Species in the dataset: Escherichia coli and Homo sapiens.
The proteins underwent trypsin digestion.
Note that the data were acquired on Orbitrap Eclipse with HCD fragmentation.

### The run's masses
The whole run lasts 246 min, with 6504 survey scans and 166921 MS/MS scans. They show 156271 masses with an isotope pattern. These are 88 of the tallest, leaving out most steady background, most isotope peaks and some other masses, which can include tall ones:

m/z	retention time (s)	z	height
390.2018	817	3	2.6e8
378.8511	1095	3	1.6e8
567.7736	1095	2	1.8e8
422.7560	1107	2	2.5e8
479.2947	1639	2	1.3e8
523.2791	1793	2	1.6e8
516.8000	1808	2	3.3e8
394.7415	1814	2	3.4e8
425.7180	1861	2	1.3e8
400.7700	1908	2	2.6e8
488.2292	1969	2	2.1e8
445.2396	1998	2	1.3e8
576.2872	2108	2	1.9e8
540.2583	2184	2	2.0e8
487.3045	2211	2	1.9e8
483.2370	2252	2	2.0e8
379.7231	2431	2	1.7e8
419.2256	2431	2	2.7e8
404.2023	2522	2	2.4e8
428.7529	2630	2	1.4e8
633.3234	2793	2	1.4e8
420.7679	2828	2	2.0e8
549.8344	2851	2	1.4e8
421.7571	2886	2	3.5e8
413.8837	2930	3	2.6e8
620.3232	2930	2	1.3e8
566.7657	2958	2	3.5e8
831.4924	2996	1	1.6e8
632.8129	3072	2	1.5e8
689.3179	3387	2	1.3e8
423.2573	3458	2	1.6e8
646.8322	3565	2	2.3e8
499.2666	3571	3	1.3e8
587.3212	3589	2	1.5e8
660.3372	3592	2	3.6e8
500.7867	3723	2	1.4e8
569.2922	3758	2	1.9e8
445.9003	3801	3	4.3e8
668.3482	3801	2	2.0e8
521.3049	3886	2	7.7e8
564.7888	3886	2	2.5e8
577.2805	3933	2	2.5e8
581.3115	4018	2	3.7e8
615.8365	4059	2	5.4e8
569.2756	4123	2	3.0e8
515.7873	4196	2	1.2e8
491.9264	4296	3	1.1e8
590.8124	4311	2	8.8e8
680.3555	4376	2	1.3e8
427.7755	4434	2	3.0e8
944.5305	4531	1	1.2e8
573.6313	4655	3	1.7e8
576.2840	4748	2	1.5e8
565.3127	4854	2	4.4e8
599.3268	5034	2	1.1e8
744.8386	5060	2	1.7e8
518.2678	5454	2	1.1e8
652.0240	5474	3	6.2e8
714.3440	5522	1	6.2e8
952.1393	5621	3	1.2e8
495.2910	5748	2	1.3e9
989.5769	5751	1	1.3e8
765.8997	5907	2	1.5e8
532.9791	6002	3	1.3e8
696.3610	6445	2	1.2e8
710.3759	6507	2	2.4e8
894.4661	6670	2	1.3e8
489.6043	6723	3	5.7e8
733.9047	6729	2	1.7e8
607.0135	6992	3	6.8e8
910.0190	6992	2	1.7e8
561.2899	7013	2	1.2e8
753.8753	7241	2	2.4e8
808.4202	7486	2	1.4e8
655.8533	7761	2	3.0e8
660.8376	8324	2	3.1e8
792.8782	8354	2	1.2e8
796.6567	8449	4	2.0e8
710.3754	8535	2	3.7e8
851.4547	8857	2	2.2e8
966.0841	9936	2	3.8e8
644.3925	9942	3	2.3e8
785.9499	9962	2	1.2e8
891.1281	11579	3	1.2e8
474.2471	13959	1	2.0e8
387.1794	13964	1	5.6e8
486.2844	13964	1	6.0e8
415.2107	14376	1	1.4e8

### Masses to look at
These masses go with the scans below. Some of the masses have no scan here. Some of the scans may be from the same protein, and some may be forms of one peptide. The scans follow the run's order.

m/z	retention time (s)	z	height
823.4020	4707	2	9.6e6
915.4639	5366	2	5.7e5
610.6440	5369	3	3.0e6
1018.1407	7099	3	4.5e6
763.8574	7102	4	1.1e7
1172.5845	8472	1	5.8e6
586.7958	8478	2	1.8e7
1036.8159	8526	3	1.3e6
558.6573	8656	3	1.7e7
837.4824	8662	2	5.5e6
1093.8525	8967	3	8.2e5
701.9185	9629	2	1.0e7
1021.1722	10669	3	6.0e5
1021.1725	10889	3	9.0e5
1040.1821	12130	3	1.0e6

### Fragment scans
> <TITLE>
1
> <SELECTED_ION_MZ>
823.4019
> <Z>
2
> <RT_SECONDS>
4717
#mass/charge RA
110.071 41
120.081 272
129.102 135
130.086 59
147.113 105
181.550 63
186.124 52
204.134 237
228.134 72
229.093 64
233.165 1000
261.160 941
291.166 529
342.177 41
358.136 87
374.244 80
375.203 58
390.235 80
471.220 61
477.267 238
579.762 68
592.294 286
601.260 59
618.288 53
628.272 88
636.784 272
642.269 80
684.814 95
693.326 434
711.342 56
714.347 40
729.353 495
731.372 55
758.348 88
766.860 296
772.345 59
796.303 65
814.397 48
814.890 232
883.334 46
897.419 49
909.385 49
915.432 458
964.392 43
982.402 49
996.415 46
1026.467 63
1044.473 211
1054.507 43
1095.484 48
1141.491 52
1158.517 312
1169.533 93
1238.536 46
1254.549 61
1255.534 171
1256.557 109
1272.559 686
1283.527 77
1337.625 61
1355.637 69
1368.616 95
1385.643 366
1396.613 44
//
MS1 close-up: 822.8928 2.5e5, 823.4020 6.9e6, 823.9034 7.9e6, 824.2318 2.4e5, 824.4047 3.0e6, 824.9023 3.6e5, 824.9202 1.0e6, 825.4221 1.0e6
Leading candidate: IFINNEWHDSVSGK (high)
Protein: Aldehyde dehydrogenase 1A1 (ALDH1A1, P00352)
Marked peaks: 233.165 = a2+, 261.160 = b2+, 1272.559 = y11+, 291.166 = y3+, 729.353 = y7+, 915.432 = y8+, 693.326 = y12++, 1385.643 = y12+, 1158.517 = y10+, 766.860 = y13++, 592.294 = y6+, 120.081 = imm. F, 636.784 = y11++, 477.267 = y5+, 204.134 = y2+, 814.890 = prec-NH3++, 1044.473 = y9+, 1255.534 = y11-NH3+, 129.102 = y1-H2O+, 147.113 = y1+, 684.814 = y12-NH3++, 1368.616 = y12-NH3+, 1169.533 = b9+, 628.272 = y11-NH3++, 758.348 = y13-NH3++, 358.136 = int. NNE, 374.244 = b3+, 390.235 = y4+, 228.134 = int. IN, 1355.637 = b11+, 579.762 = y10++, 229.093 = int. NN, 1026.467 = y9-H2O+, 1254.549 = y11-H2O+, 1337.625 = b11-H2O+, 471.220 = int. INNE, 130.086 = y1-NH3+, 375.203 = int. FIN, 711.342 = y7-H2O+, 731.372 = b6+, 186.124 = y2-H2O+, 1141.491 = y10-NH3+, 897.419 = y8-H2O+, 814.397 = prec-H2O++, 1054.507 = b8+, 110.071 = imm. H, 342.177 = int. INN, 714.347 = b6-NH3+

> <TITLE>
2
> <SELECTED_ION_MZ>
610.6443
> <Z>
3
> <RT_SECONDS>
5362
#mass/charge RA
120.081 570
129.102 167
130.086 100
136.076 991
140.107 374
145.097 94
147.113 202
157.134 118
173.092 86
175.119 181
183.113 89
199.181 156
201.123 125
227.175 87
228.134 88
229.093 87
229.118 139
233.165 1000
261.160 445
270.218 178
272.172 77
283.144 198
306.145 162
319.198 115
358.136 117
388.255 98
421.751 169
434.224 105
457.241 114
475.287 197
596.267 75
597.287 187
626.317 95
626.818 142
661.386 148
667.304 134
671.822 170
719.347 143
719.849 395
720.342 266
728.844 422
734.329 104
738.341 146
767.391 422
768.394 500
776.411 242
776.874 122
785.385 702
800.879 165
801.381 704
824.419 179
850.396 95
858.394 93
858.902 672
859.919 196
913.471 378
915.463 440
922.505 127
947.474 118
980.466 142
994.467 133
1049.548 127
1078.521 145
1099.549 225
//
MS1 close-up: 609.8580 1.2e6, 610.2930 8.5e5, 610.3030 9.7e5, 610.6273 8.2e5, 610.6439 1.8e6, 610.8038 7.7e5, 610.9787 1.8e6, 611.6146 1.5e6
Compared with scan 1, the neutral mass is about 184.12 Da heavier. Shared peaks include scan 1's b2+ and y1+. Moved by the same mass: scan 1's y2+ to 388.255 (y3+ here), y3+ to 475.287 (y4+ here), y5+ to 661.386 (y6+ here), y6+ to 776.411 (y7+ here), y7+ to 913.471 (y8+ here).
Leading candidate: IFINNEWHDSVSGK(+56.03)K (fairly high)
Protein: Aldehyde dehydrogenase 1A1 (ALDH1A1, P00352)
Marked peaks: 233.165 = a2+, 785.385 = y13++, 120.081 = imm. F, 261.160 = b2+, 915.463 = prec++, 728.844 = y12++, 913.471 = y8+, 776.411 = y7+, 1099.549 = y9+, 147.113 = y1+, 475.287 = y4+, 671.822 = y11++, 129.102 = y1-H2O+, 661.386 = y6+, 776.874 = y13-NH3++, 358.136 = int. NNE, 457.241 = y8++, 130.086 = y1-NH3+, 388.255 = y3+

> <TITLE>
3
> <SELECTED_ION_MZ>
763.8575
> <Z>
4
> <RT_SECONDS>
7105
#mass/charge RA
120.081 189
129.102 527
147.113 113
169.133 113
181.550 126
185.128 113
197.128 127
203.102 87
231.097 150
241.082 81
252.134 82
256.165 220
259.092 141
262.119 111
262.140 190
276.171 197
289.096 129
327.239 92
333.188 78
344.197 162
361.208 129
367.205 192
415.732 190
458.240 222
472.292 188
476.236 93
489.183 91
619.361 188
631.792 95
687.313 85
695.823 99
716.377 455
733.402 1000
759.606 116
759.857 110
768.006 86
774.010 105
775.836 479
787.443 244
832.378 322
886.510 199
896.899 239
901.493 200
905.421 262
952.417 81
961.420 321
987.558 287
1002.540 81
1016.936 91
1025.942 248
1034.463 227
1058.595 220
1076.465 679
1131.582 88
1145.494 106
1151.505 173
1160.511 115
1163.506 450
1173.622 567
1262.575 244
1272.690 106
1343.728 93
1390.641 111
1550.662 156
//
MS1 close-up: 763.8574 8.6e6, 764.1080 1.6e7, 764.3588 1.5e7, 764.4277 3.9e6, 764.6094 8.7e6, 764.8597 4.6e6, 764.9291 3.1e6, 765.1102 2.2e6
Leading candidate: KFPVFNPATEEELC(+57.02)QVEEGDKEDVDK (high)
Protein: Aldehyde dehydrogenase 1A1 (ALDH1A1, P00352)
Marked peaks: 733.402 = b6+, 1076.465 = y18++, 129.102 = y1-H2O+, 775.836 = y13++, 716.377 = b6-NH3+, 1163.506 = y10+, 832.378 = y14++, 961.420 = y16++, 905.421 = y8+, 1025.942 = y17++, 1262.575 = y11+, 896.899 = y15++, 1034.463 = y9+, 458.240 = int. PVFN, 901.493 = b8+, 276.171 = b2+, 367.205 = b6++, 415.732 = b7++, 262.140 = y2+, 120.081 = imm. F, 472.292 = b4+, 619.361 = b5+, 344.197 = int. FPV, 1550.662 = y13+, 231.097 = int. TE, 259.092 = int. EE, 289.096 = int. C(+57.02)Q, 361.208 = y3+, 197.128 = int. PV, 759.606 = prec-NH3++++, 147.113 = y1+, 169.133 = int. PV-CO, 1390.641 = y12+, 262.119 = int. FN, 759.857 = prec-NH3++++ isotope, 1145.494 = y10-H2O+, 774.010 = y20+++, 695.823 = y12++, 631.792 = y11++, 476.236 = y4+, 489.183 = int. TEEE, 1016.936 = y17-H2O++, 1131.582 = b10+, 203.102 = int. TE-CO, 687.313 = y12-NH3++, 241.082 = int. EE-H2O, 952.417 = y16-H2O++, 1002.540 = b9+
Likely also present: LAAVDATVNQVLASR (2+, m/z 764.43): 185.128 = b2+, 256.165 = b3+, 333.188 = y3+, 787.443 = y7+, 886.510 = y8+, 987.558 = y9+, 1058.595 = y10+, 1173.622 = y11+, 1272.690 = y12+, 1343.728 = y13+

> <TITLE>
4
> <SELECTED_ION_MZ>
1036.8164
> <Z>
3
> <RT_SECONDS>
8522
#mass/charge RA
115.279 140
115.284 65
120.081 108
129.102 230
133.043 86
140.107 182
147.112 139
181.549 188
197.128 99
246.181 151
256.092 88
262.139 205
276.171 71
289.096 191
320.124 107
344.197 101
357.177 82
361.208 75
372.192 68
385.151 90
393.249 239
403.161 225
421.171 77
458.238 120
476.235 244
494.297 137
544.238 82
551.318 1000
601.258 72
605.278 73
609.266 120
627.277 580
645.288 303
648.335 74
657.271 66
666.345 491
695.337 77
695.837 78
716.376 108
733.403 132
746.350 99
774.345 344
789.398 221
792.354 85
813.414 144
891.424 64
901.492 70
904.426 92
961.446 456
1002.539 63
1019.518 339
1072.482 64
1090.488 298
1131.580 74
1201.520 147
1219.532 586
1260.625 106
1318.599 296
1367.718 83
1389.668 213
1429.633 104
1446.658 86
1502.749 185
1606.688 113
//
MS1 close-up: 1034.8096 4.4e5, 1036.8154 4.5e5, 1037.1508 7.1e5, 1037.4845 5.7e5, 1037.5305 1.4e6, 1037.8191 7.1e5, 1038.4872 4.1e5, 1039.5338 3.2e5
Compared with scan 3, the neutral mass is about 56.03 Da heavier. Shared peaks include scan 3's b6+, b8+, b9+, b10+, y1+, y2+, y3+ and y4+. Shifted by that mass: that scan's y8+ to 961.446, y9+ to 1090.488, y10+ to 1219.532, y11+ to 1318.599, y12+ to 1446.658.
Leading candidate: KFPVFNPATEEELC(+57.02)QVEEGDK(+56.03)EDVDK (fairly high)
Protein: Aldehyde dehydrogenase 1A1 (ALDH1A1, P00352)
Marked peaks: 1219.532 = y10+, 961.446 = y8+, 1090.488 = y9+, 1318.599 = y11+, 476.235 = y4+, 129.102 = y1-H2O+, 403.161 = int. ELC(+57.02), 789.398 = y6+, 1389.668 = b12+, 262.139 = y2+, 289.096 = int. C(+57.02)Q, 1502.749 = b13+, 1201.520 = y10-H2O+, 147.112 = y1+, 733.403 = b6+, 458.238 = int. PVFN, 1606.688 = y13+, 120.081 = imm. F, 716.376 = b6-NH3+, 1260.625 = b11+, 1429.633 = y12-NH3+, 344.197 = int. FPV, 197.128 = int. PV, 904.426 = y7+, 385.151 = int. ELC(+57.02)-H2O, 133.043 = imm. C(cam), 1446.658 = y12+, 357.177 = int. QVE, 695.837 = b12++ isotope, 695.337 = b12++, 361.208 = y3+, 1131.580 = b10+, 605.278 = y5+, 601.258 = y10-H2O++, 276.171 = b2+, 901.492 = b8+, 657.271 = int. PATEEE, 1072.482 = y9-H2O+, 1002.539 = b9+

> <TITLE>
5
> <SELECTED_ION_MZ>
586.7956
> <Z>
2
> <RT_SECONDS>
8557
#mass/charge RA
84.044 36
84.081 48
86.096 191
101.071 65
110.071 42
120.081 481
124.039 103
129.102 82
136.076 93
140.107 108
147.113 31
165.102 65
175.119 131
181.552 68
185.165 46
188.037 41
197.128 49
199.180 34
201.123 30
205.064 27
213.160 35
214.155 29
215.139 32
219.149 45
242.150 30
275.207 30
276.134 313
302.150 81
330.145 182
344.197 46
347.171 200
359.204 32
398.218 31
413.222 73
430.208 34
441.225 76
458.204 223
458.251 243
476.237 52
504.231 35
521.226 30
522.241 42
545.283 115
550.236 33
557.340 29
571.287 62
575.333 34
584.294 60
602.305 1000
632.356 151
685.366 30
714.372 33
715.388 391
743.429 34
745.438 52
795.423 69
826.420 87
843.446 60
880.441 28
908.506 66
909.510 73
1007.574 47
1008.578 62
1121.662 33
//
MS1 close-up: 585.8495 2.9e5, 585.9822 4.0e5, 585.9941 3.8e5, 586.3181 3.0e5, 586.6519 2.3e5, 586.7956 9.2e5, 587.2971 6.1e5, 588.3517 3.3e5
Leading candidate: (-17.03)-QAFQIGSPWR (high)
Protein: Aldehyde dehydrogenase 1A1 (ALDH1A1, P00352)
Marked peaks: 602.305 = y5+, 120.081 = imm. F, 715.388 = y6+, 276.134 = int. FQ, 458.251 = y3+, 458.204 = b4+, 347.171 = int. AFQ, 86.096 = imm. L/I, 330.145 = b3+, 175.119 = y1+, 545.283 = y4+, 826.420 = y7-NH3+, 302.150 = a3+, 441.225 = y3-NH3+, 413.222 = y7-H2O++, 101.071 = imm. Q, 571.287 = b5+, 584.294 = y5-H2O+, 843.446 = y7+, 84.044 = a1+, 430.208 = a4+, 242.150 = int. QI, 214.155 = int. QI-CO

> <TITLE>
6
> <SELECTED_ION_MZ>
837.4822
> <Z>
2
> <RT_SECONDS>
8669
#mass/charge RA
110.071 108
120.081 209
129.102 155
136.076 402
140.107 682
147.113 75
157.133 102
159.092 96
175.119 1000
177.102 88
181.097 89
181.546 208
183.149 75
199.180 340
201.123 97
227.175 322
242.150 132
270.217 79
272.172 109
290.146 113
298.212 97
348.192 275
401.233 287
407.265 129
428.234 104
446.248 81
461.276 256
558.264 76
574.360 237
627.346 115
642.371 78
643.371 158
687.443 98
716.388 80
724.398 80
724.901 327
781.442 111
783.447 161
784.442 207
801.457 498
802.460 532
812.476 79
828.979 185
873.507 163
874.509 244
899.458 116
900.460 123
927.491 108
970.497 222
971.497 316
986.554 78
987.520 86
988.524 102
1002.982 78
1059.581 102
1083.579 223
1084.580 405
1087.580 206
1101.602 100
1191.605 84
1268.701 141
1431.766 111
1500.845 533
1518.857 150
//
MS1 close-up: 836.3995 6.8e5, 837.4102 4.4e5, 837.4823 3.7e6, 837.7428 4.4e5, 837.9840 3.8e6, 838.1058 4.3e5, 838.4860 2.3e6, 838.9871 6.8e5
Leading candidate: LLYK(+56.03)LADLIERDR (fairly high)
Protein: Aldehyde dehydrogenase 1A1 (ALDH1A1, P00352)
Marked peaks: 175.119 = y1+, 801.457 = y6+, 136.076 = imm. Y, 199.180 = a2+, 227.175 = b2+, 401.233 = y6++, 348.192 = int. YK(+56.03), 461.276 = int. LYK(+56.03), 574.360 = b4+, 1083.579 = y9-NH3+, 970.497 = y8-NH3+, 873.507 = b7+, 783.447 = y6-H2O+, 900.460 = y7-NH3+ isotope, 899.458 = y7-NH3+, 290.146 = y2+, 428.234 = y3-H2O+, 988.524 = y8+ isotope, 687.443 = b5+, 298.212 = int. K(+56.03)L, 987.520 = y8+, 446.248 = y3+, 724.398 = y11++, 270.217 = int. K(+56.03)L-CO, 558.264 = y4-NH3+

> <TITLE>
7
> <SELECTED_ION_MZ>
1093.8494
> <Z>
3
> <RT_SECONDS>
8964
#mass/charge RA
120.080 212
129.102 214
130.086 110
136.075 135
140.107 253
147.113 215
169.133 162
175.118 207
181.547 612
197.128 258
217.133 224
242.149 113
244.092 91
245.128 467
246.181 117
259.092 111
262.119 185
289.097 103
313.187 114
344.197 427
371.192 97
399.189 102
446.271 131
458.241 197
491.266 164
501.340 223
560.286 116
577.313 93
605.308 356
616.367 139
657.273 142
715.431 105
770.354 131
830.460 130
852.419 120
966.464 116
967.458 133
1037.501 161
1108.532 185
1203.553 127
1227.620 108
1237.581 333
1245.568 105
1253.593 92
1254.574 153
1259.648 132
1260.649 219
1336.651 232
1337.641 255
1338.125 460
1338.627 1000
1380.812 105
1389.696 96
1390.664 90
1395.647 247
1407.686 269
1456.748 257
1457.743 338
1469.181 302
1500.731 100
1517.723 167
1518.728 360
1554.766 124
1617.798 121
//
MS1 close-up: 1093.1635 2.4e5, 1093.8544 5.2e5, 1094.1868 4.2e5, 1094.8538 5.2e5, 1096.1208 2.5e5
Leading candidate: FPVFNPATEEELC(+57.02)QVEEGDKEDVDK(+57.02)AVK (very low); alternatively FPVFNPATEEELC(+57.02)QVEEGDK(+57.02)EDVDKAVK (very low)
Protein: Aldehyde dehydrogenase 1A1 (ALDH1A1, P00352), if the peptide is right
Marked peaks, assuming the first: 1338.627 = y23++ isotope, 245.128 = b2+, 1338.125 = y23++, 344.197 = b3+, 1518.728 = y13+, 605.308 = b5+, 217.133 = a2+, 1260.649 = y11+, 147.113 = y1+, 129.102 = y1-H2O+, 120.080 = imm. F, 458.241 = int. PVFN, 491.266 = b4+, 657.273 = int. PATEEE, 1203.553 = y20++, 1617.798 = y14+, 246.181 = y2+, 130.086 = y1-NH3+, 1245.568 = y21-NH3++, 399.189 = int. PATE, 1500.731 = y13-H2O+, 1389.696 = y12+, 577.313 = a5+

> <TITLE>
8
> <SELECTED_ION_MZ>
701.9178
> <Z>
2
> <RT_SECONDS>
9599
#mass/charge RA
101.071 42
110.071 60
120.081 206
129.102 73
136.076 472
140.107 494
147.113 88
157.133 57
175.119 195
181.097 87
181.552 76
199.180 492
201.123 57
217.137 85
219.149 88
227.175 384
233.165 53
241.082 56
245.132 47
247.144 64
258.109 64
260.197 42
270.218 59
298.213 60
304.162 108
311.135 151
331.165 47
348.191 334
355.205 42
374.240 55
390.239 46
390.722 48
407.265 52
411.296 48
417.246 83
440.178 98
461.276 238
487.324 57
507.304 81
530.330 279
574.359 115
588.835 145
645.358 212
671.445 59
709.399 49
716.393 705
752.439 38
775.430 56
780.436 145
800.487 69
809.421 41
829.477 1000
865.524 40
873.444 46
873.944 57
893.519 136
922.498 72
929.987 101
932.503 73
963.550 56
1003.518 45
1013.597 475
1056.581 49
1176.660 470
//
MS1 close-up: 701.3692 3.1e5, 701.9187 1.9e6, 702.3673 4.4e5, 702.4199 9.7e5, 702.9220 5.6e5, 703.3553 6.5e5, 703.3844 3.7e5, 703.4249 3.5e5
Against scan 6, the neutral mass is about 271.13 Da lighter. Recurring here: scan 6's b2+, b4+ and y1+. Moved by the same mass, divided by the ion's charge: that scan's y6+ to 530.330 (y4+ here), y8+ to 716.393 (y6+ here), y11++ to 588.835 (y9++ here).
Leading candidate: LLYK(+56.03)LADLIER (fairly high)
Protein: Aldehyde dehydrogenase 1A1 (ALDH1A1, P00352)
Marked peaks: 829.477 = y7+, 716.393 = y6+, 199.180 = a2+, 1013.597 = y8+, 136.076 = imm. Y, 1176.660 = y9+, 227.175 = b2+, 348.191 = int. YK(+56.03), 530.330 = y4+, 461.276 = int. LYK(+56.03), 645.358 = y5+, 175.119 = y1+, 588.835 = y9++, 574.359 = b4+, 304.162 = y2+, 417.246 = y3+, 507.304 = y8++, 298.213 = int. K(+56.03)L, 270.218 = int. K(+56.03)L-CO, 390.239 = b3+

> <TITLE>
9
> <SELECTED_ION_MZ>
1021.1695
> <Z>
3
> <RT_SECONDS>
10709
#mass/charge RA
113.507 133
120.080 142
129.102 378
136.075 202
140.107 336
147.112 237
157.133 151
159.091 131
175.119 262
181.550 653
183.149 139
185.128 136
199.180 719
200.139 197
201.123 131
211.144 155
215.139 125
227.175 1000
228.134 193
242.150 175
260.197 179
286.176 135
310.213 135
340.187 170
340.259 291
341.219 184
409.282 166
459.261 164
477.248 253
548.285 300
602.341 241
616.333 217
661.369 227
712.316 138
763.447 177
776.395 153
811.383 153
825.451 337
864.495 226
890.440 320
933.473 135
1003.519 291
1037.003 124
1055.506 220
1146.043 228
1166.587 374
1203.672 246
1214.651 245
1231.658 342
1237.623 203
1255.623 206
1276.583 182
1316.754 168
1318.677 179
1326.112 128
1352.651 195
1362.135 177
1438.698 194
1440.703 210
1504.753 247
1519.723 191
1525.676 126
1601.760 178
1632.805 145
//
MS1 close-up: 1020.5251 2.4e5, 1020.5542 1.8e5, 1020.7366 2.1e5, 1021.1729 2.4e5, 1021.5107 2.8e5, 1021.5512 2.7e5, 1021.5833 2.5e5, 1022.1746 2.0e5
Leading candidate: LLLATMESMN(+0.98)GGKLYSNAYLNDLAGC(+57.02)IK (fairly high)
Protein: Aldehyde dehydrogenase 1A1 (ALDH1A1, P00352)
Marked peaks: 227.175 = b2+, 199.180 = a2+, 129.102 = y1-H2O+, 1166.587 = y10+, 890.440 = y8+, 548.285 = y5+, 1003.519 = y9+, 340.259 = b3+, 477.248 = y4+, 147.112 = y1+, 661.369 = y6+, 1237.623 = y11+, 136.075 = imm. Y, 1438.698 = y13+, 260.197 = y2+, 1601.760 = y14+, 242.150 = int. LAG, 776.395 = y7+, 286.176 = int. LAT, 1326.112 = y24++

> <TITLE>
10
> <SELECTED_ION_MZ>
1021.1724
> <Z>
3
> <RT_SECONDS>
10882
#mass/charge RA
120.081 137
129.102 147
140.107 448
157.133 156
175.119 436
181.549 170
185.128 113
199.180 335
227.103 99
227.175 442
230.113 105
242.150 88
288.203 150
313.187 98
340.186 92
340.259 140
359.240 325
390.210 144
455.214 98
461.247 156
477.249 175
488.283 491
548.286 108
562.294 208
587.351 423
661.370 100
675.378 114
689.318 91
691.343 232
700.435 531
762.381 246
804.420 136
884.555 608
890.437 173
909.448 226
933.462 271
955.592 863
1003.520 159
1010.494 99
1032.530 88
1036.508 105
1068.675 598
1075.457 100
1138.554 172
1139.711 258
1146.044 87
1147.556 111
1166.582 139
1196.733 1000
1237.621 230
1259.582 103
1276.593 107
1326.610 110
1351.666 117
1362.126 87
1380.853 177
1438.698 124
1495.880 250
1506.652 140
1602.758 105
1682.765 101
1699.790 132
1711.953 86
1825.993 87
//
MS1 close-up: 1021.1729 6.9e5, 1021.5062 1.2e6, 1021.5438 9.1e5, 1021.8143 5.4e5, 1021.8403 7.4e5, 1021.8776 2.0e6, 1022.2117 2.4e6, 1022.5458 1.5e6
Same precursor as scan 9, but 3 min later. The peaks in common include scan 9's y4+, y5+, y6+, y8+, y9+, y10+, y11+ and y13+.
Leading candidate: LLLATMESMN(+0.98)GGKLYSNAYLNDLAGC(+57.02)IK (fairly high)
Protein: Aldehyde dehydrogenase 1A1 (ALDH1A1, P00352)
Marked peaks: 227.175 = b2+, 199.180 = a2+, 1237.621 = y11+, 477.249 = y4+, 890.437 = y8+, 1003.520 = y9+, 129.102 = y1-H2O+, 340.259 = b3+, 1166.582 = y10+, 1438.698 = y13+, 1351.666 = y12+, 548.286 = y5+, 1036.508 = y19++, 661.370 = y6+

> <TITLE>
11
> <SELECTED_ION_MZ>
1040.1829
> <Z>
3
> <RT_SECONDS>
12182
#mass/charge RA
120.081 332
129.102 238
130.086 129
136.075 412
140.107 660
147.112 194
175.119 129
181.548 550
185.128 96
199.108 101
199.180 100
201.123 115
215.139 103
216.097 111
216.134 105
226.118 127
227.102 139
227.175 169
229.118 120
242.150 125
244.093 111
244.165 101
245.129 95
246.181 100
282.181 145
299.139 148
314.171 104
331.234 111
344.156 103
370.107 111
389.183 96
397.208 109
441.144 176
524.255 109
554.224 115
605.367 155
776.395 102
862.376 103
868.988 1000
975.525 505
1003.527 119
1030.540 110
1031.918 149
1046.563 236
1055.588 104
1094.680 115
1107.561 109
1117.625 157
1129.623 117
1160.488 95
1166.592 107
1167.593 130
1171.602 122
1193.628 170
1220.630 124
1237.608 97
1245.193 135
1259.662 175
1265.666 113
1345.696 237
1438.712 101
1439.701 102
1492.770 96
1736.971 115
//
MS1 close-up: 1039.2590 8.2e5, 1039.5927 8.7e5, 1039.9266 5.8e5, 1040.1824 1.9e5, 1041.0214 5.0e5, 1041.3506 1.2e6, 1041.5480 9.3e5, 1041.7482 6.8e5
Leading candidate: LLLATMESMN(+0.98)GGK(+56.03)LYSNAYLNDLAGC(+57.02)IK via the M+1 peak (very low)
Protein: Aldehyde dehydrogenase 1A1 (ALDH1A1, P00352), if the peptide is right
Marked peaks: 136.075 = imm. Y, 129.102 = y1-H2O+, 147.112 = y1+, 227.175 = b2+, 1167.593 = y10+ isotope, 130.086 = y1-NH3+, 1003.527 = y9+, 1166.592 = y10+, 776.395 = y7+, 1438.712 = y13+, 199.180 = a2+, 1237.608 = y11+

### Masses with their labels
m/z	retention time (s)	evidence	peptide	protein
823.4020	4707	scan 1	IFINNEWHDSVSGK	ALDH1A1
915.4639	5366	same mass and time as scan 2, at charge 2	IFINNEWHDSVSGK(+56.03)K	ALDH1A1
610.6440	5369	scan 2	IFINNEWHDSVSGK(+56.03)K	ALDH1A1
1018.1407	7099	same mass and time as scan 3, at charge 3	KFPVFNPATEEELC(+57.02)QVEEGDKEDVDK	ALDH1A1
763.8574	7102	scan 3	KFPVFNPATEEELC(+57.02)QVEEGDKEDVDK	ALDH1A1
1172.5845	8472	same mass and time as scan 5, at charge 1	(-17.03)-QAFQIGSPWR	ALDH1A1
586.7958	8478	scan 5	(-17.03)-QAFQIGSPWR	ALDH1A1
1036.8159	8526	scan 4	KFPVFNPATEEELC(+57.02)QVEEGDK(+56.03)EDVDK	ALDH1A1
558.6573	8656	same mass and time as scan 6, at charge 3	LLYK(+56.03)LADLIERDR	ALDH1A1
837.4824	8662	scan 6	LLYK(+56.03)LADLIERDR	ALDH1A1
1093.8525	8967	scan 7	FPVFNPATEEELC(+57.02)QVEEGDKEDVDK(+57.02)AVK (only a guess)	ALDH1A1, if the peptide is right
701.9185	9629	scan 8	LLYK(+56.03)LADLIER	ALDH1A1
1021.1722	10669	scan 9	LLLATMESMN(+0.98)GGKLYSNAYLNDLAGC(+57.02)IK	ALDH1A1
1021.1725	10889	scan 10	LLLATMESMN(+0.98)GGKLYSNAYLNDLAGC(+57.02)IK	ALDH1A1
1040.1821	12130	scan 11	LLLATMESMN(+0.98)GGK(+56.03)LYSNAYLNDLAGC(+57.02)IK via the M+1 peak (only a guess)	ALDH1A1, if the peptide is right

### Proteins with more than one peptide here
- Scans 1, 2, 3, 4, 5, 6, 8, 9 and 10: 7 peptides of Aldehyde dehydrogenase 1A1 (ALDH1A1, P00352). These scans cover residues 23-62, 69-78 and 88-128 of its 501 residues. Scans 7 and 11 may belong here too.